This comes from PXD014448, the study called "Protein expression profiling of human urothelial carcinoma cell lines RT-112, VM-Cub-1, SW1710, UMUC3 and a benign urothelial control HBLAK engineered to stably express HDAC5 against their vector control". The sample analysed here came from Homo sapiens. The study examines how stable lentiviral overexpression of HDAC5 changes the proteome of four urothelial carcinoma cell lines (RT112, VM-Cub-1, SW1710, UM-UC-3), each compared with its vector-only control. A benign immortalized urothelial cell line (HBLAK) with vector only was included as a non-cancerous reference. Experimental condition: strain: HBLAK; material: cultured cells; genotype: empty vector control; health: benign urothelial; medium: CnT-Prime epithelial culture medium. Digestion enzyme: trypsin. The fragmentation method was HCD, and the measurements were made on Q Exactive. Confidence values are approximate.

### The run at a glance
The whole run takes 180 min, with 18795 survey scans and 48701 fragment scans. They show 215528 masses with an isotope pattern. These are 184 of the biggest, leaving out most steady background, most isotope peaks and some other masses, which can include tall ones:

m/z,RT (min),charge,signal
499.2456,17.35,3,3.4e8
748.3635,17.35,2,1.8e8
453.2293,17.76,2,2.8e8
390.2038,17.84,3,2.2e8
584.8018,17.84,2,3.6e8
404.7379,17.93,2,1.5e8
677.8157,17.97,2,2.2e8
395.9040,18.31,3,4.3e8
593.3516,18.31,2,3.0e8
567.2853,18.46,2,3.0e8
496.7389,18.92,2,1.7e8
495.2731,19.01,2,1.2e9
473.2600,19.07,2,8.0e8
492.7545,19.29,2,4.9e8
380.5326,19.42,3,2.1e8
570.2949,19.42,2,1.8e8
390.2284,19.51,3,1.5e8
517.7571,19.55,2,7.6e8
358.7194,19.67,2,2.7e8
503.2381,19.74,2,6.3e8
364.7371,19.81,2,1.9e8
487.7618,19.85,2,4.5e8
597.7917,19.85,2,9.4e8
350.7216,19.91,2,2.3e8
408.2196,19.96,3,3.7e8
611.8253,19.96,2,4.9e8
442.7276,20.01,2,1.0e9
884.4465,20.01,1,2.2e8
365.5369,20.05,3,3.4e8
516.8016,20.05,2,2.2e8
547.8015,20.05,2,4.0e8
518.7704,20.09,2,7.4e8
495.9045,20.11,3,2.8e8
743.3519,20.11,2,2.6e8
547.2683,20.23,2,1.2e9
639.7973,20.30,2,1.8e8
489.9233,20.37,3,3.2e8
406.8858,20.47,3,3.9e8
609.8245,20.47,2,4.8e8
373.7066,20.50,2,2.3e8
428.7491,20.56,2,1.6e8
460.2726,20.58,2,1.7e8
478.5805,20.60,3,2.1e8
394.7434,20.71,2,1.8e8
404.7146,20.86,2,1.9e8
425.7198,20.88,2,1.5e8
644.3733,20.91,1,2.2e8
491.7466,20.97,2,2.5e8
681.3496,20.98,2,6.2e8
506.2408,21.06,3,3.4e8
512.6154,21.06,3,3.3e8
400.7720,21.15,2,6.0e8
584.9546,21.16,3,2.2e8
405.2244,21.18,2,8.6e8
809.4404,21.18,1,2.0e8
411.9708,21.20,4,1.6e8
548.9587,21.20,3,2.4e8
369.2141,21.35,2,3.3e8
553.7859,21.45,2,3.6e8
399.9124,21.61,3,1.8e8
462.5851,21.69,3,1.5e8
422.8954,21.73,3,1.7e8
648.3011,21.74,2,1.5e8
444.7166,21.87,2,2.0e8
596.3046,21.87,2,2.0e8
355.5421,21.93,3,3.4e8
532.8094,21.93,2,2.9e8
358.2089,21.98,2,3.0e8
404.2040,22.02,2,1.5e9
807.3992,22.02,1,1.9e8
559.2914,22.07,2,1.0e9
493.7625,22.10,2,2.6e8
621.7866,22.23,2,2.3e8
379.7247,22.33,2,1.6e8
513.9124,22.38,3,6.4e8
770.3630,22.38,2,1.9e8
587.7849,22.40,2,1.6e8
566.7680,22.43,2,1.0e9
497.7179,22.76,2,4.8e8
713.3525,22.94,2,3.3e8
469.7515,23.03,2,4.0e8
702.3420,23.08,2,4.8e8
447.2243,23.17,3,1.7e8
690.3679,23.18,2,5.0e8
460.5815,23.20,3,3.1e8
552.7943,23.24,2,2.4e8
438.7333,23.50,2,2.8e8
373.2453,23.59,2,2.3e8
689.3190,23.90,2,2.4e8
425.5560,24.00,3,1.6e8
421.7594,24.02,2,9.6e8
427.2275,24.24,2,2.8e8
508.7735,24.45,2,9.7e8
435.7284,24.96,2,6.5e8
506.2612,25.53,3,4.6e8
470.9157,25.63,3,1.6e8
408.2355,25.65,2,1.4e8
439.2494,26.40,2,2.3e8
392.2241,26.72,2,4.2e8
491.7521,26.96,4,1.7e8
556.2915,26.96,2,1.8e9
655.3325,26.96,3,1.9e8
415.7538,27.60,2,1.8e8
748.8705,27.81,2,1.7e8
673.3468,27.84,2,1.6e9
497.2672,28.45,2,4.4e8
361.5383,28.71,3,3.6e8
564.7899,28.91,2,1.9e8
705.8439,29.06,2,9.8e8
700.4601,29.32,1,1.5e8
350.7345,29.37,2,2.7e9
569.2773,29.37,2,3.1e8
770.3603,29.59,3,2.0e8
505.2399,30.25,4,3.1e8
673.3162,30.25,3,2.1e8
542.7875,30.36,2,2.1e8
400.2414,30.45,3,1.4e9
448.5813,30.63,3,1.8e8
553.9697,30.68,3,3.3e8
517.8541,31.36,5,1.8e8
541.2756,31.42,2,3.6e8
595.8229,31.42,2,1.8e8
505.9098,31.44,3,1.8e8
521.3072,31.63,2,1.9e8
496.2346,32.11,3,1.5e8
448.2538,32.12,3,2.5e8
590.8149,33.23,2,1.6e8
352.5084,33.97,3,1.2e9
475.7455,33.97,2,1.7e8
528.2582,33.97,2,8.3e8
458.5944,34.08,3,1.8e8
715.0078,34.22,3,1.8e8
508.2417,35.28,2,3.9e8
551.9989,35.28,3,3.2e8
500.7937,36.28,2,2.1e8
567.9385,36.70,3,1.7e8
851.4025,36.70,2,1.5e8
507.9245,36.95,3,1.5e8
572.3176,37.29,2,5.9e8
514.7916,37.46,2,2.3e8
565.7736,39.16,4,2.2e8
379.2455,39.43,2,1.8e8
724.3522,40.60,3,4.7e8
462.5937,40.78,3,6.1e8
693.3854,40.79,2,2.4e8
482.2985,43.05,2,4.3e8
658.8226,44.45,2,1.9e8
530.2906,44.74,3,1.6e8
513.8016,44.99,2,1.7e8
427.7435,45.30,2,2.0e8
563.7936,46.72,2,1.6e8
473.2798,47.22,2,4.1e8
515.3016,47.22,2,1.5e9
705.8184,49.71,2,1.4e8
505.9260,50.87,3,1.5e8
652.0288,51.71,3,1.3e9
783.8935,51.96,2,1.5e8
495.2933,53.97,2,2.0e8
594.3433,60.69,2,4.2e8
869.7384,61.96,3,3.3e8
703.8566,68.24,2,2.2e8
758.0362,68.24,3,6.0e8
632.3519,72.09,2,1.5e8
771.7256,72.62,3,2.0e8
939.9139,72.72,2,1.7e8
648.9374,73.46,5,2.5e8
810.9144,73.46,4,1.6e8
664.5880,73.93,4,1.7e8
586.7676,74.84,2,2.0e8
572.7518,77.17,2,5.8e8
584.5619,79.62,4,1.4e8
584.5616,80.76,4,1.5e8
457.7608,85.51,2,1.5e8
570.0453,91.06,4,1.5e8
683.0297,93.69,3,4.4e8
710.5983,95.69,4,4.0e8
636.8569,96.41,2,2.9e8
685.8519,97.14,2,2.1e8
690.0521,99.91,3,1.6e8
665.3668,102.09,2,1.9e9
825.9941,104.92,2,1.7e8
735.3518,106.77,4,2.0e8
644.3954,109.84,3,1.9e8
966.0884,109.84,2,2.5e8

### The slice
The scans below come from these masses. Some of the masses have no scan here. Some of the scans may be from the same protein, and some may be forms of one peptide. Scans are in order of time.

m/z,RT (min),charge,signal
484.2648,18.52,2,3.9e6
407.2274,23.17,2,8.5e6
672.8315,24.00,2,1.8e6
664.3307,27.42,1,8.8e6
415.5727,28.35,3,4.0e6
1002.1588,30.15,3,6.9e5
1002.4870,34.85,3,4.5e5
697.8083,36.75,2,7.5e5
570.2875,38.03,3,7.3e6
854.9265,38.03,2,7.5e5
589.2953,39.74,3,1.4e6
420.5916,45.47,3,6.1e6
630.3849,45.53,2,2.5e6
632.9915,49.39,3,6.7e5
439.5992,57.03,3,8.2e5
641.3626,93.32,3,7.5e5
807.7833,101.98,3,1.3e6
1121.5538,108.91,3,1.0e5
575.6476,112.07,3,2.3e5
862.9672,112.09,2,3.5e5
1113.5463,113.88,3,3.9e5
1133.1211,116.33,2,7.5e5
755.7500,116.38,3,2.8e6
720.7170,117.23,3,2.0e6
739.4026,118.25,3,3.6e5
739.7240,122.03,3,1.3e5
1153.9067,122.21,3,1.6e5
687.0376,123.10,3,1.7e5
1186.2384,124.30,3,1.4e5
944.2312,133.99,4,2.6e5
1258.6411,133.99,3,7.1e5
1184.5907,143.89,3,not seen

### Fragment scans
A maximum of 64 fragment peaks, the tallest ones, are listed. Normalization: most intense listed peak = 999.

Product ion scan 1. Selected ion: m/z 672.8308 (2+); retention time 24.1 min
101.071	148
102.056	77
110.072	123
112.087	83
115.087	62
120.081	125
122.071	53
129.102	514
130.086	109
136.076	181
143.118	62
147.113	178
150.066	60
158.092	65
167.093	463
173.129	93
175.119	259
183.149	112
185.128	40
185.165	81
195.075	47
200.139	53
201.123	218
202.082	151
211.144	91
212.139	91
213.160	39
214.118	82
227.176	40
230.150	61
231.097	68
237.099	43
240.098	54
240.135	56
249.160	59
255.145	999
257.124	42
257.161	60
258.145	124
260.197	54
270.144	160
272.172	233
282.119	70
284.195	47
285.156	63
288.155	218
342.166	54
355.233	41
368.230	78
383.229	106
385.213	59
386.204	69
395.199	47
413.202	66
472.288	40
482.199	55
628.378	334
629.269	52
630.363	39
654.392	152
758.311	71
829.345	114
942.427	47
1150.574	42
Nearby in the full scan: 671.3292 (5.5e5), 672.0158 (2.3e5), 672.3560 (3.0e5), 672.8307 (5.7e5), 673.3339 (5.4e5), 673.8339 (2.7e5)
What each peak is:
- 147.113: y_1 +K
- 1150.574: y_10
- 282.119: b_2 +(cam)-HS
- 482.199: b_4 +EA
- 629.269: b_5 +F
- 758.311: b_6 +E
- 829.345: b_7 +A
- 942.427: b_8 +L
- 129.102: y_1-H2O
- 130.086: y_1-NH3
- 257.161: y_2-H2O
- 258.145: y_2-NH3
- 386.204: y_3-NH3
- 167.093: a_1
- 101.071: immonium Q
- 102.056: immonium E
- 110.072: immonium H
- 120.081: immonium F
Match: (cam)-HSEAFEALQQK (prob. 45%) or H(cam)SEAFEALQQK (prob. 45%)
Source protein: Cytoskeleton-associated protein 4 (CKAP4, Q07065)

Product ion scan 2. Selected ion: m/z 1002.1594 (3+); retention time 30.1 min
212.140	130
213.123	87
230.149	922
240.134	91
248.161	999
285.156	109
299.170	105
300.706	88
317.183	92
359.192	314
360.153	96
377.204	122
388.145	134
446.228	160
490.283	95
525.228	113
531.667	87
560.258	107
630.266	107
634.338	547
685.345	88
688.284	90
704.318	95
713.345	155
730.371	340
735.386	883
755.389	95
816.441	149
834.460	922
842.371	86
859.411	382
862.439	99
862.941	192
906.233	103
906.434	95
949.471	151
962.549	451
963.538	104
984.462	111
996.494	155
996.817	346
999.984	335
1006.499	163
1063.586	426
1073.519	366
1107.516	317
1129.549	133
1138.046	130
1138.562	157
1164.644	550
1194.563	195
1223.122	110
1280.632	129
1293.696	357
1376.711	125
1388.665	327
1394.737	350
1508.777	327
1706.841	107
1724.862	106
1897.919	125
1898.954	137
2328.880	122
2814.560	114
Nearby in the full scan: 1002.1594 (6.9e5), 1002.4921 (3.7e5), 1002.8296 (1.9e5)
What each peak is:
- 248.161: y_2 +TK
- 377.204: y_3 +E
- 490.283: y_4 +L
- 634.338: y_6 +GS
- 735.386: y_7 +T
- 834.460: y_8 +V
- 962.549: y_9 +K
- 1063.586: y_10 +T
- 1164.644: y_11 +T
- 1293.696: y_12 +E
- 1394.737: y_13 +T
- 1508.777: y_14 +N
- 862.439: y_17^2 +GSA
- 1897.919: y_19 +SS
- 949.471: y_19^2
- 999.984: y_20^2 +T
- 1073.519: y_21^2 +F
- 1138.046: y_22^2 +E
- 1223.122: y_24^2 +GL
- 230.149: b_2 +TK
- 317.183: b_3 +S
- 446.228: b_4 +E
- 560.258: b_5 +N
- 730.371: b_7 +GL
- 859.411: b_8 +E
- 1006.499: b_9 +F
- 1107.516: b_10 +T
- 1194.563: b_11 +S
- 359.192: y_3-H2O
- 816.441: y_8-H2O
- 1376.711: y_13-H2O
- 1706.841: y_17-NH3
- 1129.549: y_22-NH3^2
- 212.140: b_2-H2O
- 213.123: b_2-NH3
- 299.170: b_3-H2O
- 713.345: b_7-NH3
- 704.318: b_14-H2O^2
- 996.494: parent-NH3^3
- 285.156: int NGL
- 388.145: int SENG
- 862.941: y_17^2 M+1
Match: TKSENGLEFTSSGSANTETTKVTGSLETK (prob. 99%)
Source protein: Non-selective voltage-gated ion channel VDAC1 (VDAC1, P21796)

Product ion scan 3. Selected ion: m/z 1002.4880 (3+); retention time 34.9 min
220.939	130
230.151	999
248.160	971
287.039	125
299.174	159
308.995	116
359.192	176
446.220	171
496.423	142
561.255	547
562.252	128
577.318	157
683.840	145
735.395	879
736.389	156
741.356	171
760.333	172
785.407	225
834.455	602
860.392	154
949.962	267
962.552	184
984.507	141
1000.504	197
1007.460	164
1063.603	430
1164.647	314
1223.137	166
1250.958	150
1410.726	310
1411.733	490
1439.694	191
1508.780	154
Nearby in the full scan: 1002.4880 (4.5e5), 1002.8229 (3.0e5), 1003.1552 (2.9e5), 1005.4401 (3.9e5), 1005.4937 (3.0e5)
Relative to scan 2, this peptide measures about 0.99 Da heavier. Recurring here: scan 2's b_4, y_2, y_7, y_8, y_9, y_10, y_11 and y_14. Shifted by that mass: scan 2's b_5 to 561.255, b_8 to 860.392.
What each peak is:
- 248.160: y_2 +TK
- 577.318: y_5 +SLE
- 735.395: y_7 +TG
- 834.455: y_8 +V
- 962.552: y_9 +K
- 1063.603: y_10 +T
- 1164.647: y_11 +T
- 1508.780: y_14 +NTE
- 230.151: b_2 +TK
- 446.220: b_4 +SE
- 561.255: b_5 +N(deam)
- 860.392: b_8 +GLE
- 1007.460: b_9 +F
- 359.192: y_3-H2O
- 299.174: b_3-H2O
Match: TKSEN(deam)GLEFTSSGSANTETTKVTGSLETK (prob. 85%)
Source protein: Non-selective voltage-gated ion channel VDAC1 (VDAC1, P21796)

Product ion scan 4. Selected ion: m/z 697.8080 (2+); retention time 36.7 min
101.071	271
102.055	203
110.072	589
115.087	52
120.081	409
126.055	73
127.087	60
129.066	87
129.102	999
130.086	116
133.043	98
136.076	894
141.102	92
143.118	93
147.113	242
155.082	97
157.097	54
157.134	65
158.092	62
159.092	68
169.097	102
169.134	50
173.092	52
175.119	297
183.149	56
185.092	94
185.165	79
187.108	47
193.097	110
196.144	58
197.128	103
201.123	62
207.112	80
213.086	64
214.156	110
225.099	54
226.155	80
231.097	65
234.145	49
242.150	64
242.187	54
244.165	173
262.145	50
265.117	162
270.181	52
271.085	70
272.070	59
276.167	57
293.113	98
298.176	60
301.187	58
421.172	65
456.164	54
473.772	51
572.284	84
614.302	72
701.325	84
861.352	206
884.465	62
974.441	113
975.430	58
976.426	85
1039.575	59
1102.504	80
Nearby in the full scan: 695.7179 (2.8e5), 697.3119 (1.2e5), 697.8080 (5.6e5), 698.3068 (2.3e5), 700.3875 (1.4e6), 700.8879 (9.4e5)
What each peak is:
- 175.119: y_1 +R
- 572.284: y_4 +FYS
- 701.325: y_5 +E
- 861.352: y_6 +C(cam)
- 974.441: y_7 +I
- 1102.504: y_8 +Q
- 293.113: b_2 +YE
- 421.172: b_3 +Q
- 158.092: y_1-NH3
- 265.117: a_2
- 101.071: immonium Q
- 102.055: immonium E
- 120.081: immonium F
- 133.043: immonium C(cam)
- 136.076: immonium Y
Match: YEQIC(cam)EFYSR (prob. 99%)
Source protein: Zinc finger protein 618 (ZNF618, Q5T7W0)

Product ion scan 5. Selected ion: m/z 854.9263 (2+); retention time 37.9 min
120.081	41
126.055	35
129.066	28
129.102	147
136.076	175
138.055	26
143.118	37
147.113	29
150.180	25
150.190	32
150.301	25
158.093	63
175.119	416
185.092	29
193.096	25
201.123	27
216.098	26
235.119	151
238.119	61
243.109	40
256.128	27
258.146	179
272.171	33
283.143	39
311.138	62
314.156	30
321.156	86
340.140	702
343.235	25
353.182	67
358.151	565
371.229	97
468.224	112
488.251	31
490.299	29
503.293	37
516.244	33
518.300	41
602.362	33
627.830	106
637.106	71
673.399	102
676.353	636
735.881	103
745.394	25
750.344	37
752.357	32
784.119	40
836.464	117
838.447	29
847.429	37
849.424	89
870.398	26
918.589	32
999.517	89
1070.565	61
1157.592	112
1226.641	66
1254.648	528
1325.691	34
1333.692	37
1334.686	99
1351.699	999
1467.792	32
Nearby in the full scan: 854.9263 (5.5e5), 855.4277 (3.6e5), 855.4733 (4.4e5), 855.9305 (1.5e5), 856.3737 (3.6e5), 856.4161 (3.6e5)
What each peak is:
- 175.119: y_1 +R
- 503.293: y_4 +SQL
- 602.362: y_5 +V
- 673.399: y_6 +A
- 836.464: y_7 +Y
- 999.517: y_8 +Y
- 1070.565: y_9 +A
- 1157.592: y_10 +S
- 1254.648: y_11 +P
- 627.830: y_11^2
- 1351.699: y_12 +P
- 676.353: y_12^2
- 358.151: b_3 +GYH
- 158.093: y_1-NH3
- 1333.692: y_12-H2O
- 735.881: y_13-H2O^2
- 340.140: b_3-H2O
- 193.096: a_2
- 185.092: int PS
- 216.098: int SQ
- 235.119: int HP
- 238.119: int PSA-H2O
- 256.128: int PSA
- 258.146: int AVS
- 353.182: int PPSA
- 516.244: int PPSAY
- 136.076: immonium Y
Match: GYHPPSAYYAVSQLR (prob. 99%)
Source protein: Laminin subunit beta-3 (LAMB3, Q13751)

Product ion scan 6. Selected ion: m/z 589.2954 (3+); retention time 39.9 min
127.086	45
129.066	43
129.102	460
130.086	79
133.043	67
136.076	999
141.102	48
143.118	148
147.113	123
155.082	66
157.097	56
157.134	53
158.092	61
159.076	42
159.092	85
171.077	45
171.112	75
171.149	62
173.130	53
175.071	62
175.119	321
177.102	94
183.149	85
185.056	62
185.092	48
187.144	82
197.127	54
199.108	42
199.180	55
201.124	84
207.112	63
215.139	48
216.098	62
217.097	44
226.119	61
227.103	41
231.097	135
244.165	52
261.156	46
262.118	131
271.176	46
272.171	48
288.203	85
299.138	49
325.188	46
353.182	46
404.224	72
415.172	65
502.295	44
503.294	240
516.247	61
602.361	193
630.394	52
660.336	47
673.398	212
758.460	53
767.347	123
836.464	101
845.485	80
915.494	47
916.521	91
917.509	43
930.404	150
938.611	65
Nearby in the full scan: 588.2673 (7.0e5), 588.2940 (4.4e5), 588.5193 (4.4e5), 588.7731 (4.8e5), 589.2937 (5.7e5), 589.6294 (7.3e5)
Compared with scan 5, this peptide measures about 57.03 Da heavier. Shared peaks include that scan's y_1, y_4, y_5, y_6 and y_7. Moved by the same mass: scan 5's b_3 to 415.172.
What each peak is:
- 175.119: y_1 +R
- 288.203: y_2 +L
- 503.294: y_4 +SQ
- 602.361: y_5 +V
- 673.398: y_6 +A
- 836.464: y_7 +Y
- 415.172: b_3 +(cam)-GYH
- 767.347: b_7
- 930.404: b_8 +Y
- 158.092: y_1-NH3
- 271.176: y_2-NH3
- 143.118: int AV-CO
- 157.097: int PS-CO
- 159.076: int SA
- 171.112: int AV
- 185.092: int PS
- 216.098: int SQ
- 353.182: int PPSA
- 516.247: int PPSAY
- 136.076: immonium Y
Match: (cam)-GYHPPSAYYAVSQLR (prob. 55%) or GYH(cam)PPSAYYAVSQLR (prob. 15%)
Source protein: Laminin subunit beta-3 (LAMB3, Q13751), if the peptide is right

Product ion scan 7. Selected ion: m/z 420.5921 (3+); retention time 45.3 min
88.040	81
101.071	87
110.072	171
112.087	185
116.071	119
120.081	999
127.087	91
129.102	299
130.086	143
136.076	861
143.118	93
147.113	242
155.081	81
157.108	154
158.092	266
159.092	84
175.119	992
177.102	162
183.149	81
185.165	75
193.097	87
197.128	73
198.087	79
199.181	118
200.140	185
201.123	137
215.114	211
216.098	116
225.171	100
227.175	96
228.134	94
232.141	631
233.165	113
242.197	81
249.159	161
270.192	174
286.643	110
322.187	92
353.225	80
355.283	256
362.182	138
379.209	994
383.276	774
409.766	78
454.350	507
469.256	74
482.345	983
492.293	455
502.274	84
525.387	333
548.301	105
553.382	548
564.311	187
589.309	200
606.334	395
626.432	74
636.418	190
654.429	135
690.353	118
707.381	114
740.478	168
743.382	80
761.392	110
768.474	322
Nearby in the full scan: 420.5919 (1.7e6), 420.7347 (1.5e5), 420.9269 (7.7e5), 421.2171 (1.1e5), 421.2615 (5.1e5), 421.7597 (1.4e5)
What each peak is:
- 175.119: y_1 +R
- 232.141: y_2 +G
- 379.209: y_3 +F
- 492.293: y_4 +L
- 606.334: y_5 +N
- 707.381: y_6 +T
- 270.192: b_2 +RI
- 383.276: b_3 +L
- 482.345: b_4 +V
- 553.382: b_5 +A
- 654.429: b_6 +T
- 768.474: b_7 +N
- 157.108: y_1-H2O
- 158.092: y_1-NH3
- 215.114: y_2-NH3
- 362.182: y_3-NH3
- 589.309: y_5-NH3
- 690.353: y_6-NH3
- 761.392: y_7-NH3
- 127.087: b_2-NH3^2
- 233.165: b_4-NH3^2
- 636.418: b_6-H2O
- 242.197: a_2
- 355.283: a_3
- 454.350: a_4
- 525.387: a_5
- 626.432: a_6
- 740.478: a_7
- 198.087: int TN-H2O
- 199.181: int IL-CO
- 200.140: int NL-CO
- 216.098: int TN
- 227.175: int IL
- 228.134: int NL
- 112.087: immonium R-NH3
- 120.081: immonium F
Match: RILVATNLFGR (prob. 99%)
Source protein: Spliceosome RNA helicase DDX39B (DDX39B, Q13838) (or a close relative)

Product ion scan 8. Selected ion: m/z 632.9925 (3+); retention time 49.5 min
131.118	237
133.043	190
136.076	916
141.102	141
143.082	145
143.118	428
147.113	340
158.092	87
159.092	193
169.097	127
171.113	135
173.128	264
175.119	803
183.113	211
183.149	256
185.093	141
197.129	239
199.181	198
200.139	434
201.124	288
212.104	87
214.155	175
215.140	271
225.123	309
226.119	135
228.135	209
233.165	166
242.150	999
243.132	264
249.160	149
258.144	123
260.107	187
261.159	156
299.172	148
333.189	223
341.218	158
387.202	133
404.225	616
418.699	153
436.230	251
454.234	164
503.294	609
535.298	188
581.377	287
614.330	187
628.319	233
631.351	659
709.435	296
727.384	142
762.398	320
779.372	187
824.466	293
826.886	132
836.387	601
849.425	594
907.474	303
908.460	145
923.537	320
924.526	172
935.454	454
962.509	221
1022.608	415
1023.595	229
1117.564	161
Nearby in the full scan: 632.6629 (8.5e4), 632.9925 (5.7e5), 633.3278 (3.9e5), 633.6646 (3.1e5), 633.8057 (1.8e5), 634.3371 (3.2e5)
What each peak is:
- 175.119: y_1 +R
- 333.189: y_3 +SA
- 404.225: y_4 +A
- 503.294: y_5 +V
- 631.351: y_6 +Q
- 762.398: y_7 +M
- 849.425: y_8 +S
- 962.509: y_9 +L
- 171.113: b_1 +(cam)-L
- 299.172: b_2 +Q
- 436.230: b_3 +H
- 535.298: b_4 +V
- 779.372: b_6 +ED
- 836.387: b_7 +G
- 418.699: b_7^2
- 935.454: b_8 +V
- 158.092: y_1-NH3
- 387.202: y_4-NH3
- 614.330: y_6-NH3
- 1117.564: b_10-H2O
- 143.118: a_1
- 258.144: int VAS
Match: (cam)-LQHVEDGVLSMQVASAR (prob. 60%) or LQH(cam)VEDGVLSMQVASAR (prob. 25%)
Source protein: Cytoskeleton-associated protein 4 (CKAP4, Q07065)

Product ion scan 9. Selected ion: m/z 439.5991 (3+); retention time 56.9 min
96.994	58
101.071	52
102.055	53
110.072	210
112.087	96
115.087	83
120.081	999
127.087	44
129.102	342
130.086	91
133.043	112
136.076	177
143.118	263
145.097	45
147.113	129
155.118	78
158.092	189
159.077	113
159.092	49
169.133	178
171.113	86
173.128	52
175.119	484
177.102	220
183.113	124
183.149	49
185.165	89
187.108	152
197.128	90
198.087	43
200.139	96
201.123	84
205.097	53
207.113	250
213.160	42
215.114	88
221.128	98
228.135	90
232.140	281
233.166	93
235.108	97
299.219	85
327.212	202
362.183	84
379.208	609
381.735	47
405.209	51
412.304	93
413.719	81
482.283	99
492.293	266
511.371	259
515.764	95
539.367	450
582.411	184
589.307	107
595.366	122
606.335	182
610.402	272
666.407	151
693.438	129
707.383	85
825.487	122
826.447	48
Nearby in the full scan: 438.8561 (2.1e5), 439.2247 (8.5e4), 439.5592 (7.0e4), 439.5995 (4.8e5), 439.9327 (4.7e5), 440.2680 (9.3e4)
Compared with scan 7, this peptide measures about 57.02 Da heavier. Shared peaks include that scan's y_1, y_2, y_3, y_4, y_5 and y_6. Shifted by that mass: scan 7's b_2 to 327.212, b_4 to 539.367, b_5 to 610.402, b_7 to 825.487.
What each peak is:
- 175.119: y_1 +R
- 232.140: y_2 +G
- 379.208: y_3 +F
- 492.293: y_4 +L
- 606.335: y_5 +N
- 707.383: y_6 +T
- 327.212: b_2 +(cam)-RI
- 539.367: b_4 +LV
- 610.402: b_5 +A
- 825.487: b_7 +TN
- 158.092: y_1-NH3
- 215.114: y_2-NH3
- 362.183: y_3-NH3
- 589.307: y_5-NH3
- 693.438: b_6-H2O
- 299.219: a_2
- 412.304: a_3
- 511.371: a_4
- 582.411: a_5
- 143.118: int VA-CO
- 171.113: int VA
- 177.102: int FG-CO
- 185.165: int LV-CO
- 200.139: int NL-CO
- 205.097: int FG
- 213.160: int LV
- 228.135: int NL
- 112.087: immonium R-NH3
- 120.081: immonium F
Match: (cam)-RILVATNLFGR (prob. 70%)
Source protein: Spliceosome RNA helicase DDX39B (DDX39B, Q13838) (or a close relative), if the peptide is right

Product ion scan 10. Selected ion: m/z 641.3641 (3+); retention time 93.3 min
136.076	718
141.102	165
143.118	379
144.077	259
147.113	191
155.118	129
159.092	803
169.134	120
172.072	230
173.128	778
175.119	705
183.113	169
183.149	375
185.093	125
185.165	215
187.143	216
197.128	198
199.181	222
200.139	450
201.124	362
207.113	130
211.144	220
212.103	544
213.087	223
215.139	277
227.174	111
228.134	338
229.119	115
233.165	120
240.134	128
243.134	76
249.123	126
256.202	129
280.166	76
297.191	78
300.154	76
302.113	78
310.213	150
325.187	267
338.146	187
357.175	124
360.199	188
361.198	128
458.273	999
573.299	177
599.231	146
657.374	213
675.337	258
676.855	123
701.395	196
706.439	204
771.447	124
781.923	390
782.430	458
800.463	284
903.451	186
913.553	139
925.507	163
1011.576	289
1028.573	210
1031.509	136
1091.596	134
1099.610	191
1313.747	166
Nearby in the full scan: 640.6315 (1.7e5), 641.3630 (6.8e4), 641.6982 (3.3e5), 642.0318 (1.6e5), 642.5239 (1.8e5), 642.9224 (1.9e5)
What each peak is:
- 175.119: y_1 +R
- 458.273: y_4 +PVS
- 573.299: y_5 +D
- 701.395: y_6 +K
- 800.463: y_7 +V
- 913.553: y_8 +I
- 1028.573: y_9 +D
- 1099.610: y_10 +A
- 1313.747: y_12 +TL
- 657.374: y_12^2
- 172.072: b_2 +(cam)-GG
- 144.077: a_2
- 300.154: int LAD
- 325.187: int PNI
Match: (cam)-GGPNIITLADIVKDPVSR (prob. 70%)
Source protein: Casein kinase II subunit alpha (CSNK2A1, P68400) (or a close relative), if the peptide is right

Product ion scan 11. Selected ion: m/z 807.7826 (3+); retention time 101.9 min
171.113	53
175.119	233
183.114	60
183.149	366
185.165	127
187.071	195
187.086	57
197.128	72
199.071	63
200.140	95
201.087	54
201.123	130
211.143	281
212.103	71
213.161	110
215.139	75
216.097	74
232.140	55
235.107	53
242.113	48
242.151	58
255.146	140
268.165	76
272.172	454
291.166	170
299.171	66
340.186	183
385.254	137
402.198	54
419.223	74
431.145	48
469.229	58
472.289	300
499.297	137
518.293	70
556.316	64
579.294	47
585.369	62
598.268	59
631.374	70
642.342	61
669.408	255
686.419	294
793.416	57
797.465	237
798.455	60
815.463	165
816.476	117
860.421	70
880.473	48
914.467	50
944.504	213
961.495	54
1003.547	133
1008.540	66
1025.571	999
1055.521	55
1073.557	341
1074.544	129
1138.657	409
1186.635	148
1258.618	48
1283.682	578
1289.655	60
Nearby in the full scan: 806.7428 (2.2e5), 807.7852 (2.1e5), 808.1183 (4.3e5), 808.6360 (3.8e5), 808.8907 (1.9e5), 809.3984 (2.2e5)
What each peak is:
- 175.119: y_1 +R
- 272.172: y_2 +P
- 385.254: y_3 +L
- 472.289: y_4 +S
- 585.369: y_5 +L
- 686.419: y_6 +T
- 815.463: y_7 +E
- 944.504: y_8 +E
- 1073.557: y_9 +E
- 1186.635: y_10 +L
- 1283.682: y_11 +P
- 642.342: y_11^2
- 499.297: b_4
- 556.316: b_5 +G
- 669.408: b_6 +L
- 797.465: b_7 +Q
- 1025.571: b_9 +LD
- 1138.657: b_10 +L
- 255.146: y_2-NH3
- 1055.521: y_9-H2O
- 1008.540: b_9-NH3
- 171.113: int GL
- 183.114: int LS-H2O
- 183.149: int LP-CO
- 197.128: int TL-H2O
- 201.123: int LS
- 211.143: int LP
- 215.139: int TL
- 242.151: int LQ
- 299.171: int LQG
- 340.186: int PLE
- 469.229: int PLEE
- 598.268: int PLEEE
Match: RTLQGLQLDLPLEEETLSLPR (prob. 99%)
Source protein: Laminin subunit beta-3 (LAMB3, Q13751)

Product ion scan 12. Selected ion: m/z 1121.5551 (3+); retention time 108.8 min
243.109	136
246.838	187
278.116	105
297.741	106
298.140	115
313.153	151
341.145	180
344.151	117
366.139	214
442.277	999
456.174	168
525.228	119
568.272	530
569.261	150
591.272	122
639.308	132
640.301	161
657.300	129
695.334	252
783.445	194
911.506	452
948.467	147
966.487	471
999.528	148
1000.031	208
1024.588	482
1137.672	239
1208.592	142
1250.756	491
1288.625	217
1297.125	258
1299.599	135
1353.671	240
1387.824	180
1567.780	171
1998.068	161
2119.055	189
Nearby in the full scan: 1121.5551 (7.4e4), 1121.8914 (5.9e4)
What each peak is:
- 442.277: y_4
- 783.445: y_7 +NNL
- 911.506: y_8 +Q
- 1024.588: y_9 +L
- 1137.672: y_10 +L
- 1250.756: y_11 +L
- 1387.824: y_12 +H
- 2119.055: y_19
- 1297.125: y_22^2 +C(cam)QW
- 1208.592: y_21-NH3^2
- 341.145: b_4-H2O
- 456.174: b_5-NH3
- 568.272: b_6-H2O
- 569.261: b_6-NH3
- 639.308: b_7-H2O
- 243.109: int QN
Match: ETGANLAIC(cam)QWGFDDEAN(-nh3)HLLLQNNLPAVR (prob. 25%) or ETGANLAIC(cam)Q(-nh3)WGFDDEANHLLLQNNLPAVR (prob. 10%)
Source protein: T-complex protein 1 subunit epsilon (CCT5, P48643), if the peptide is right

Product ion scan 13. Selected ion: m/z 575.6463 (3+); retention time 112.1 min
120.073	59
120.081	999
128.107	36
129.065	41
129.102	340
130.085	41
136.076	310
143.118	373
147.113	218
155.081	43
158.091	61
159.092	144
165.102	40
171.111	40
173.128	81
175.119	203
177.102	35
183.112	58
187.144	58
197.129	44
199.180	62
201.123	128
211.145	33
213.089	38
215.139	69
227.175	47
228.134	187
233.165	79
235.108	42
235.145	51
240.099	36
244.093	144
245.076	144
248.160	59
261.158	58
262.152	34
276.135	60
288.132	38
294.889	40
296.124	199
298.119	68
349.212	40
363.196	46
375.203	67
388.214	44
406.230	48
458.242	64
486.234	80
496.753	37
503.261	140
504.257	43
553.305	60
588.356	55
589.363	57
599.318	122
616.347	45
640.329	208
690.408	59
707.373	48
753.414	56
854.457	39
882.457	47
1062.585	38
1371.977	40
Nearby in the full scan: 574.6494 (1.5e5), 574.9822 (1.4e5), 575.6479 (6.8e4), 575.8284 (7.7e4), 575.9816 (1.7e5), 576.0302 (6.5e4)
What each peak is:
- 147.113: y_1 +K
- 248.160: y_2 +T
- 349.212: y_3 +T
- 406.230: y_4 +G
- 640.329: y_6 +SF
- 753.414: y_7 +I
- 882.457: y_8 +E
- 171.111: b_1 +(cam)-L
- 228.134: b_2 +G
- 375.203: b_3 +F
- 503.261: b_5 +AG
- 616.347: b_6 +L
- 129.102: y_1-H2O
- 130.085: y_1-NH3
- 496.753: y_9-H2O^2
- 143.118: a_1
- 129.065: int AG
- 173.128: int IS-CO
- 183.112: int IS-H2O
- 201.123: int IS
- 235.108: int SF
- 276.135: int GFA
- 120.081: immonium F
Match: (cam)-LGFAGLVQEISFGTTK (prob. 85%)
Source protein: T-complex protein 1 subunit epsilon (CCT5, P48643)

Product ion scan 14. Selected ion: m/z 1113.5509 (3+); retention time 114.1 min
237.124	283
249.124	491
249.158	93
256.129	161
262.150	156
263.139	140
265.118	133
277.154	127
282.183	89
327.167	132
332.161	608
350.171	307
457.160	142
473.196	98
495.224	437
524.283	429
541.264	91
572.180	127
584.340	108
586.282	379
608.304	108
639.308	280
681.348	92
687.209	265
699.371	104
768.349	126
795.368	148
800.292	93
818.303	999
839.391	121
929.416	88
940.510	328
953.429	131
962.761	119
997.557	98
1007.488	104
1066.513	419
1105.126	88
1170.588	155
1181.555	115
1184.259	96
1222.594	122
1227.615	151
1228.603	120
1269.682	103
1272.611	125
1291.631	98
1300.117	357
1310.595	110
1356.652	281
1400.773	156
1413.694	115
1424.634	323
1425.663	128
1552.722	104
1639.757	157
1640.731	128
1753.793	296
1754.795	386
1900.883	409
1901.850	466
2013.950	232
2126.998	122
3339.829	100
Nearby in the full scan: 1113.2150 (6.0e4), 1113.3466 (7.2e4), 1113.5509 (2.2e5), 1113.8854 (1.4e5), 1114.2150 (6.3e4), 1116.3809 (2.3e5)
What each peak is:
- 262.150: y_2 +SR
- 524.283: y_4 +VY
- 639.308: y_5 +D
- 768.349: y_6 +E
- 839.391: y_7 +A
- 953.429: y_8 +N
- 1066.513: y_9 +L
- 1181.555: y_10 +D
- 1310.595: y_11 +E
- 1424.634: y_12 +N
- 1552.722: y_13 +K
- 1639.757: y_14 +S
- 1753.793: y_15 +N
- 1900.883: y_16 +F
- 2013.950: y_17 +L
- 1007.488: y_17^2
- 2126.998: y_18 +L
- 1170.588: y_21^2 +AAA
- 1300.117: y_24^2 +GSD
- 1356.652: y_25^2 +L
- 249.124: b_2 +TF
- 350.171: b_3 +T
- 332.161: b_3-H2O
- 495.224: b_4-H2O
- 608.304: b_5-H2O
- 237.124: int TY-CO
- 249.158: int YL-CO
- 263.139: int VY
- 265.118: int TY
- 277.154: int YL
- 1754.795: y_15 M+1
Match: TFTYLLGSDAAALLFNSKNEDLNAEDVYSR picked at isotope +1 (prob. 99%)
Source protein: Lanosterol 14-alpha demethylase (CYP51A1, Q16850)

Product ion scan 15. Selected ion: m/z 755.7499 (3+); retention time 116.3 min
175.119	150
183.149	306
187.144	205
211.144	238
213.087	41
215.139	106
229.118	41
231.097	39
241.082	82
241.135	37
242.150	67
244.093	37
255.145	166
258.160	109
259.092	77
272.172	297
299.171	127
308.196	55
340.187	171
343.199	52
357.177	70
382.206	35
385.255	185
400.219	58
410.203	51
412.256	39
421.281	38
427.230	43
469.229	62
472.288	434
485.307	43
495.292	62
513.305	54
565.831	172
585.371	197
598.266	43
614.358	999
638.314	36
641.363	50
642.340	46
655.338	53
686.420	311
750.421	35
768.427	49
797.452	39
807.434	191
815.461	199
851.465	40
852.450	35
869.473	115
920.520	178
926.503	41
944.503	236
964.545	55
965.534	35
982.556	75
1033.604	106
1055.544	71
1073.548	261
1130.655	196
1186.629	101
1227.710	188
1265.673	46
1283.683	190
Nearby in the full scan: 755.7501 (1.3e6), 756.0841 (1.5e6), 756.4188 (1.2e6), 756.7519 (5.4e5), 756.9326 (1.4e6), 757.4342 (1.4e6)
Against scan 11, this peptide measures about 156.10 Da lighter. Recurring here: scan 11's y_5, y_6, y_7, y_8, y_9, y_10, y_11 and y_11^2. Moved by the same mass: scan 11's b_4 to 343.199 (b_3 here), b_5 to 400.219 (b_4 here), b_6 to 513.305 (b_5 here), b_7 to 641.363 (b_6 here), b_9 to 869.473 (b_8 here).
What each peak is:
- 175.119: y_1 +R
- 272.172: y_2 +P
- 385.255: y_3 +L
- 472.288: y_4 +S
- 585.371: y_5 +L
- 686.420: y_6 +T
- 815.461: y_7 +E
- 944.503: y_8 +E
- 1073.548: y_9 +E
- 1186.629: y_10 +L
- 1283.683: y_11 +P
- 642.340: y_11^2
- 215.139: b_2 +TL
- 343.199: b_3 +Q
- 400.219: b_4 +G
- 513.305: b_5 +L
- 641.363: b_6 +Q
- 869.473: b_8 +LD
- 982.556: b_9 +L
- 255.145: y_2-NH3
- 797.452: y_7-H2O
- 926.503: y_8-H2O
- 1055.544: y_9-H2O
- 1265.673: y_11-H2O
- 382.206: b_4-H2O
- 495.292: b_5-H2O
- 851.465: b_8-H2O
- 852.450: b_8-NH3
- 964.545: b_9-H2O
- 965.534: b_9-NH3
- 187.144: a_2
- 485.307: a_5
- 183.149: int LP-CO
- 211.144: int LP
- 213.087: int ET-H2O
- 229.118: int LD
- 231.097: int ET
- 241.082: int EE-H2O
- 242.150: int LQ
- 259.092: int EE
- 299.171: int LQG
- 340.187: int PLE
- 357.177: int QLD
- 412.256: int LQGL
- 427.230: int QGLQ
- 469.229: int PLEE
Match: TLQGLQLDLPLEEETLSLPR (prob. 99%)
Source protein: Laminin subunit beta-3 (LAMB3, Q13751)

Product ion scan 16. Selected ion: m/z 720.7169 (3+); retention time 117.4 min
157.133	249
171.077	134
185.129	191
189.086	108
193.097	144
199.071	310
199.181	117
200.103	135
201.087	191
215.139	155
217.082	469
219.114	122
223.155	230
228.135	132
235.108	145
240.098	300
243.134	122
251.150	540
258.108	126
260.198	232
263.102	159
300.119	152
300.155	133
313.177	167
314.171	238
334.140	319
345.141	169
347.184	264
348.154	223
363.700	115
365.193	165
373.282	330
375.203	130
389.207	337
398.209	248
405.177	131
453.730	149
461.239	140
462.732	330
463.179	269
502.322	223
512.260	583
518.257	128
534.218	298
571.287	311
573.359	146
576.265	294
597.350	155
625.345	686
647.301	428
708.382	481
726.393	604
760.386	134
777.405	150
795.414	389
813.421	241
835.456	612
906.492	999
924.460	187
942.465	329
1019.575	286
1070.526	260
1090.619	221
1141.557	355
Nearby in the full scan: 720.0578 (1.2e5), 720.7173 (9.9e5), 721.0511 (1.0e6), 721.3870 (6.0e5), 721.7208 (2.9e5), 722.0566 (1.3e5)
What each peak is:
- 260.198: y_2 +IK
- 373.282: y_3 +L
- 502.322: y_4 +E
- 573.359: y_5 +A
- 835.456: y_7 +DF
- 906.492: y_8 +A
- 1019.575: y_9 +L
- 1090.619: y_10 +A
- 251.150: b_2 +HL
- 365.193: b_3 +N
- 512.260: b_4 +F
- 625.345: b_5 +L
- 313.177: b_5^2
- 726.393: b_6 +T
- 363.700: b_6^2
- 813.421: b_7 +S
- 942.465: b_8 +E
- 1070.526: b_9 +Q
- 1141.557: b_10 +A
- 571.287: b_10^2
- 347.184: b_3-H2O
- 708.382: b_6-H2O
- 795.414: b_7-H2O
- 398.209: b_7-H2O^2
- 924.460: b_8-H2O
- 462.732: b_8-H2O^2
- 223.155: a_2
- 597.350: a_5
- 157.133: int AL-CO
- 171.077: int TS-H2O
- 185.129: int AL
- 189.086: int TS
- 199.071: int SE-H2O
- 200.103: int QA
- 201.087: int AE
- 215.139: int LT
- 217.082: int SE
- 219.114: int FA
- 228.135: int LN
- 235.108: int DF-CO
- 240.098: int EQ-H2O
- 243.134: int EL
- 258.108: int EQ
- 263.102: int DF
- 300.155: int LAD
- 314.171: int AEL
- 334.140: int ADF
- 345.141: int SEQ
- 348.154: int FAE
- 375.203: int LNF
- 405.177: int ADFA
- 461.239: int FAEL
- 463.179: int DFAE
Match: HLNFLTSEQALADFAELIK (prob. 99%)
Source protein: Lysosomal Pro-X carboxypeptidase (PRCP, P42785)

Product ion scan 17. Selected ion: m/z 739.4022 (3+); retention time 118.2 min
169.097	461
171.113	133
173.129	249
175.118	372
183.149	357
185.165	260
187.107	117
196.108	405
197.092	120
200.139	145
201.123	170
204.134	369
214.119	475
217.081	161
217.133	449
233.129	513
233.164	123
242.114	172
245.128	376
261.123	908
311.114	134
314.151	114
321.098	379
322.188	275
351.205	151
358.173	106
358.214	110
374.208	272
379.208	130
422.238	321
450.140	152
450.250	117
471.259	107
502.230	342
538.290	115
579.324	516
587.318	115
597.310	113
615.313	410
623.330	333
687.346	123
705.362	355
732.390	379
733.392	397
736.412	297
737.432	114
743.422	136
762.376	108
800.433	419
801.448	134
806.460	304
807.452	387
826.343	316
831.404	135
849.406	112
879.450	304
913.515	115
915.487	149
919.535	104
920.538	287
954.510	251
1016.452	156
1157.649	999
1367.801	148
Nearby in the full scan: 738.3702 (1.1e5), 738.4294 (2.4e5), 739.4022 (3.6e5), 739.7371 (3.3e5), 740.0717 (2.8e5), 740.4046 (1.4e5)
What each peak is:
- 204.134: y_2 +GK
- 351.205: y_3 +F
- 422.238: y_4 +A
- 743.422: y_7 +HAI
- 800.433: y_8 +G
- 913.515: y_9 +L
- 1157.649: y_11 +PF
- 579.324: y_11^2
- 1367.801: y_13 +PI
- 801.448: y_15^2 +FS
- 242.114: b_2 +(cam)-SP
- 502.230: b_4 +PY
- 615.313: b_5 +I
- 762.376: b_6 +F
- 849.406: b_7 +S
- 187.107: y_2-NH3
- 597.310: b_5-H2O
- 831.404: b_7-H2O
- 214.119: a_2
- 587.318: a_5
- 733.392: parent-H2O^3
- 322.188: int HAI
- 358.173: int PPY
- 358.214: int IPF
- 374.208: int PYI
- 379.208: int LGHA
- 471.259: int PPYI
- 623.330: int PFLGHA
- 705.362: int PPYIFS
Match: (cam)-SPPYIFSPIPFLGHAIAFGK (prob. 70%)
Source protein: Lanosterol 14-alpha demethylase (CYP51A1, Q16850), if the peptide is right

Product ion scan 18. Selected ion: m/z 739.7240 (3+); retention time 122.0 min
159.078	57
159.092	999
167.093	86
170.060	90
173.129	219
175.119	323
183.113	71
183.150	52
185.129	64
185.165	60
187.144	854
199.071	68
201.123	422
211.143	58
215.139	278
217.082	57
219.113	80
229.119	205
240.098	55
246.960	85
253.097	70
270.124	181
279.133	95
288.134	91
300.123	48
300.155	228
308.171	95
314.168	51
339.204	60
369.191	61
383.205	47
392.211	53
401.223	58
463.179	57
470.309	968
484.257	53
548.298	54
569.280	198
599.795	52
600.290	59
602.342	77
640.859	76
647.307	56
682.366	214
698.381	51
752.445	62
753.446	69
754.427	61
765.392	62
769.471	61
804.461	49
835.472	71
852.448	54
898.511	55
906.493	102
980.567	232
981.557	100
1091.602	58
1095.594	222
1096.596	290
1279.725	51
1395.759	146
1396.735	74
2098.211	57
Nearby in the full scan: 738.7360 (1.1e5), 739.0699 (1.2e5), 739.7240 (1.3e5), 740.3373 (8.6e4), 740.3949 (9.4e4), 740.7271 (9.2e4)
What each peak is:
- 187.144: y_3^2 +LIK
- 906.493: y_8
- 308.171: b_2 +(cam)-HL
- 569.280: b_4 +NF
- 682.366: b_5 +L
- 392.211: b_6^2 +T
- 599.795: b_10^2
- 383.205: b_6-H2O^2
- 167.093: a_1
- 300.155: int LAD
- 314.168: int AEL
- 463.179: int DFAE
Match: (cam)-HLNFLTSEQALADFAELIK (prob. 30%) or H(cam)LNFLTSEQALADFAELIK (prob. 5%)
Source protein: Lysosomal Pro-X carboxypeptidase (PRCP, P42785), if the peptide is right

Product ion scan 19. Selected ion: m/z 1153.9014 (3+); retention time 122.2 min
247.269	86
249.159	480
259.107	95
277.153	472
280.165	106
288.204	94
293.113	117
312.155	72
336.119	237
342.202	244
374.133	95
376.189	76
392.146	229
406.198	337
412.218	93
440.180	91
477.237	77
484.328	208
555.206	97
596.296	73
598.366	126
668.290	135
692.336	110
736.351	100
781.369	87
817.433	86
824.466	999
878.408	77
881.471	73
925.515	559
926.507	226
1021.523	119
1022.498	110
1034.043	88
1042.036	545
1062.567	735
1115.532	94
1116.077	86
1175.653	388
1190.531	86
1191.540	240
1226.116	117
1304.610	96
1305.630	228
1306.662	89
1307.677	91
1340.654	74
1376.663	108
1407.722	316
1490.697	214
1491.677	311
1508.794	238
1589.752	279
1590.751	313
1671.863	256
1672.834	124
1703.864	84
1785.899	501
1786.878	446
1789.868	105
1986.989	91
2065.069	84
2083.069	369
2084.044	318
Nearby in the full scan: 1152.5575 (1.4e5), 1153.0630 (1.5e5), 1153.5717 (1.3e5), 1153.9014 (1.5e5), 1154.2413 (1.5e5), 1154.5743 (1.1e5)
What each peak is:
- 288.204: y_2 +IR
- 484.328: y_4 +PV
- 598.366: y_5 +N
- 824.466: y_7 +PE
- 925.515: y_8 +T
- 1062.567: y_9 +H
- 1175.653: y_10 +I
- 1407.722: y_12 +TM
- 1508.794: y_13 +T
- 1671.863: y_14 +Y
- 1785.899: y_15 +N
- 2083.069: y_18 +PTV
- 1042.036: y_18^2
- 277.153: b_2 +LY
- 406.198: b_3 +E
- 668.290: b_5 +FD
- 781.369: b_6 +L
- 1376.663: b_11
- 2065.069: y_18-H2O
- 249.159: a_2
- 293.113: int YE
- 336.119: int DGY
- 342.202: int DLI
- 374.133: int EFD-H2O
- 376.189: int FDL
- 392.146: int EFD
- 412.218: int PTVN
- 440.180: int YEF
- 555.206: int YEFD
Match: LYEFDLIDGYFPTVNYTTMIHTPENPVIR picked at isotope +1 (prob. 60%)
Source protein: Lanosterol 14-alpha demethylase (CYP51A1, Q16850), if the peptide is right

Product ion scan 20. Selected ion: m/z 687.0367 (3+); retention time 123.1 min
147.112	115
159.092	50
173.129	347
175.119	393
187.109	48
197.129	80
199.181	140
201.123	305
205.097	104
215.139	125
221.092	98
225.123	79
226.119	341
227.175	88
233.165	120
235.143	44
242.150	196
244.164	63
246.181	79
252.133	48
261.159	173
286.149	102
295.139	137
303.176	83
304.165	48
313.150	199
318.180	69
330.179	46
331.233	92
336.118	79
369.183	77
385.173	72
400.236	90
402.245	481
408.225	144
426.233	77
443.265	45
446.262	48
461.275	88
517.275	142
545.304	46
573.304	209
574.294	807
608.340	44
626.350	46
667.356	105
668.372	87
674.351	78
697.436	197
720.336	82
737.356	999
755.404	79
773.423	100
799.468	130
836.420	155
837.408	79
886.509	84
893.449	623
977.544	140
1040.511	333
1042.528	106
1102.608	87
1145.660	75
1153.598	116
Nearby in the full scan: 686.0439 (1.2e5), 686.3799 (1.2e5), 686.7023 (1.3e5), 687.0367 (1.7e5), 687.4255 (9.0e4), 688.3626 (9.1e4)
What each peak is:
- 147.112: y_1 +K
- 331.233: y_3 +AL
- 977.544: y_9
- 221.092: b_2 +YG
Match: YGAFSVTEILGNFNTLALK picked at isotope +1 (prob. 30%) or LTAIDILTTC(cam)AADIQRQR (prob. 25%)
Source protein: Zinc finger protein 618 (ZNF618, Q5T7W0), if the peptide is right

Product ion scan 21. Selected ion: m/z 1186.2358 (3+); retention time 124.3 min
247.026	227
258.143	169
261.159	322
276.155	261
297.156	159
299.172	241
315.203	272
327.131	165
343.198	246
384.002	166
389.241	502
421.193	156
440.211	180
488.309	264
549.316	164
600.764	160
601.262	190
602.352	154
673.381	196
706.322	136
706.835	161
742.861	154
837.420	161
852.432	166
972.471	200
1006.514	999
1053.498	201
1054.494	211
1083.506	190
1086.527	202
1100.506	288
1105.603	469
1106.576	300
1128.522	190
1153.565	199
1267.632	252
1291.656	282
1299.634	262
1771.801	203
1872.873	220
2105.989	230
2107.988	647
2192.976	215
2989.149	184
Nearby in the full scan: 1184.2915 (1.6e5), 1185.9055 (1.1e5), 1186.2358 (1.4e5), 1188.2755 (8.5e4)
What each peak is:
- 276.155: y_2 +EK
- 389.241: y_3 +I
- 488.309: y_4 +V
- 602.352: y_5 +N
- 673.381: y_6 +A
- 1006.514: y_9 +GEF
- 1105.603: y_10 +V
- 1291.656: y_11 +W
- 2105.989: y_17
- 1053.498: y_17^2
- 1153.565: y_19^2 +LS
- 343.198: b_4
- 258.143: y_2-H2O
- 440.211: b_5-NH3
- 315.203: a_4
- 299.172: int ALN
- 421.193: int C(cam)FL
Match: ASALNSGDC(cam)FLLLSPHC(cam)C(cam)FLWVGEFANVIEK picked at isotope +2 (prob. 75%) or ASALN(deam)SGDC(cam)FLLLSPHC(cam)C(cam)FLWVGEFANVIEK picked at isotope +1 (prob. 10%)
Source protein: Supervillin (SVIL, O95425)

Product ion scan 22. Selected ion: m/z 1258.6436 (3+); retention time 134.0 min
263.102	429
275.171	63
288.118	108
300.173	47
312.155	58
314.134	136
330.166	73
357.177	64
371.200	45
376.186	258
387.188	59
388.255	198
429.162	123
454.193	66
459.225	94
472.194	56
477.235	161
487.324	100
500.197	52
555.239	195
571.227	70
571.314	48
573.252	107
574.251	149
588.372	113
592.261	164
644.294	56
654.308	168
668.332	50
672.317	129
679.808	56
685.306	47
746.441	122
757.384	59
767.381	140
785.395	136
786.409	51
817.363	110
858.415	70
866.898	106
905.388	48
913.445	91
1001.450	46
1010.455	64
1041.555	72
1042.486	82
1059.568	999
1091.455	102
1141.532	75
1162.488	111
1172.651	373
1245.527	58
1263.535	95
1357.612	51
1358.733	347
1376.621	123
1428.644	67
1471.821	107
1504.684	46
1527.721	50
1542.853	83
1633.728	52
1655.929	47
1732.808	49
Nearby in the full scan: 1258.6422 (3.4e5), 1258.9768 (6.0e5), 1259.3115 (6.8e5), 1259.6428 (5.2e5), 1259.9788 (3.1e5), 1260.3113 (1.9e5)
What each peak is:
- 275.171: y_2 +QK
- 388.255: y_3 +L
- 487.324: y_4 +V
- 588.372: y_5 +T
- 746.441: y_7 +SA
- 1059.568: y_10 +PTD
- 1172.651: y_11 +L
- 1358.733: y_12 +W
- 1471.821: y_13 +L
- 1542.853: y_14 +A
- 1655.929: y_15 +L
- 263.102: b_2 +DF
- 376.186: b_3 +L
- 477.235: b_4 +T
- 592.261: b_5 +D
- 905.388: b_8 +PDT
- 1091.455: b_10 +DA
- 1162.488: b_11 +A
- 1263.535: b_12 +T
- 1376.621: b_13 +I
- 1504.684: b_14 +Q
- 1633.728: b_15 +E
- 1041.555: y_10-H2O
- 459.225: b_4-H2O
- 574.251: b_5-H2O
- 1245.527: b_12-H2O
- 288.118: int TDA
- 300.173: int LW
- 312.155: int LTD-H2O
- 314.134: int TDP
- 330.166: int LTD
- 357.177: int QEV
- 387.188: int VSEA
- 429.162: int TDPD
- 500.197: int PDTDA
- 573.252: int PTDSAT
Match: DFLTDPDTDAATIQEVSEAVLALWLPTDSATVLQK (prob. 99%)
Source protein: Laminin subunit beta-3 (LAMB3, Q13751)

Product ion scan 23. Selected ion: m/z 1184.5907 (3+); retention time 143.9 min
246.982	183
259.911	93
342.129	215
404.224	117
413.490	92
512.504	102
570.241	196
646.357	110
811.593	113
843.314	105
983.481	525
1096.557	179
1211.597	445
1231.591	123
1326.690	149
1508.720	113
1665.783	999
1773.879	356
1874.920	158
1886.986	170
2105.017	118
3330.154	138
What each peak is:
- 404.224: y_3 +QTR
- 646.357: y_5 +IE
- 983.481: y_8 +SSY
- 1096.557: y_9 +I
- 1211.597: y_10 +D
- 1665.783: y_14
- 1231.591: b_10
- 1773.879: b_15
- 1886.986: b_16 +L
- 342.129: int PDE
- 570.241: int PDEID
Match: ILN(deam)DVQDRFEVNISELPDEIDISSYIEQTR (prob. 65%) or ILNDVQ(deam)DRFEVNISELPDEIDISSYIEQTR (prob. 15%)
Source protein: Spliceosome RNA helicase DDX39B (DDX39B, Q13838), if the peptide is right

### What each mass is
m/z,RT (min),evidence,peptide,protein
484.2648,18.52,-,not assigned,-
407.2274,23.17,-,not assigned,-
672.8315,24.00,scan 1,(cam)-HSEAFEALQQK (site uncertain),CKAP4
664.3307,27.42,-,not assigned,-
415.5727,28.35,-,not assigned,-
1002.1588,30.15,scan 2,TKSENGLEFTSSGSANTETTKVTGSLETK,VDAC1
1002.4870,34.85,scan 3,TKSEN(deam)GLEFTSSGSANTETTKVTGSLETK,VDAC1
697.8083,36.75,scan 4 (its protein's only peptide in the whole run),YEQIC(cam)EFYSR,ZNF618 (rests on one peptide)
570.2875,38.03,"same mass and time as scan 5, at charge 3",GYHPPSAYYAVSQLR,LAMB3
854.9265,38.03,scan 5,GYHPPSAYYAVSQLR,LAMB3
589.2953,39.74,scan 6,(cam)-GYHPPSAYYAVSQLR (uncertain),"LAMB3, if the peptide is right"
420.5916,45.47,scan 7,RILVATNLFGR,DDX39B (or a close relative)
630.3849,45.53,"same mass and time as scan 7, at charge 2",RILVATNLFGR,DDX39B (or a close relative)
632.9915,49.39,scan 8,(cam)-LQHVEDGVLSMQVASAR (site uncertain),CKAP4
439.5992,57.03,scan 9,(cam)-RILVATNLFGR (uncertain),"DDX39B (or a close relative), if the peptide is right"
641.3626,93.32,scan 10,(cam)-GGPNIITLADIVKDPVSR (uncertain),"CSNK2A1 (or a close relative), if the peptide is right"
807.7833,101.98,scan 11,RTLQGLQLDLPLEEETLSLPR,LAMB3
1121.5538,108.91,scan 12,ETGANLAIC(cam)QWGFDDEAN(-nh3)HLLLQNNLPAVR (only a guess),"CCT5, if the peptide is right"
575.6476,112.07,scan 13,(cam)-LGFAGLVQEISFGTTK,CCT5
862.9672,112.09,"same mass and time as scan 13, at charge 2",(cam)-LGFAGLVQEISFGTTK,CCT5
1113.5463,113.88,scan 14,TFTYLLGSDAAALLFNSKNEDLNAEDVYSR picked at isotope +1,CYP51A1
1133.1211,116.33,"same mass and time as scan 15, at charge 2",TLQGLQLDLPLEEETLSLPR,LAMB3
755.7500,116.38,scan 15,TLQGLQLDLPLEEETLSLPR,LAMB3
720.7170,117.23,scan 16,HLNFLTSEQALADFAELIK,PRCP
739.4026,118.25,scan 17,(cam)-SPPYIFSPIPFLGHAIAFGK (uncertain),"CYP51A1, if the peptide is right"
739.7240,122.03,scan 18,(cam)-HLNFLTSEQALADFAELIK (only a guess),"PRCP, if the peptide is right"
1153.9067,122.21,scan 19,LYEFDLIDGYFPTVNYTTMIHTPENPVIR picked at isotope +1 (uncertain),"CYP51A1, if the peptide is right"
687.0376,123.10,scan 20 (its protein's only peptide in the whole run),YGAFSVTEILGNFNTLALK picked at isotope +1 (only a guess),"ZNF618, if the peptide is right (rests on one peptide)"
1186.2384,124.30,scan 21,ASALNSGDC(cam)FLLLSPHC(cam)C(cam)FLWVGEFANVIEK picked at isotope +2 (uncertain),SVIL
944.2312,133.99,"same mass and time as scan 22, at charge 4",DFLTDPDTDAATIQEVSEAVLALWLPTDSATVLQK,LAMB3
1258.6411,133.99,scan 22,DFLTDPDTDAATIQEVSEAVLALWLPTDSATVLQK,LAMB3
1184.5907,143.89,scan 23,ILN(deam)DVQDRFEVNISELPDEIDISSYIEQTR (uncertain),"DDX39B, if the peptide is right"

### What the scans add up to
- Scans 1 and 8: 2 peptides of Cytoskeleton-associated protein 4 (CKAP4, Q07065). These scans cover residues 395-405 and 413-429 of its 602 residues.
- Scans 5, 11, 15 and 22: 4 peptides of Laminin subunit beta-3 (LAMB3, Q13751). These scans cover residues 231-245, 660-680 and 897-931 of its 1172 residues. Scan 6 may belong here too.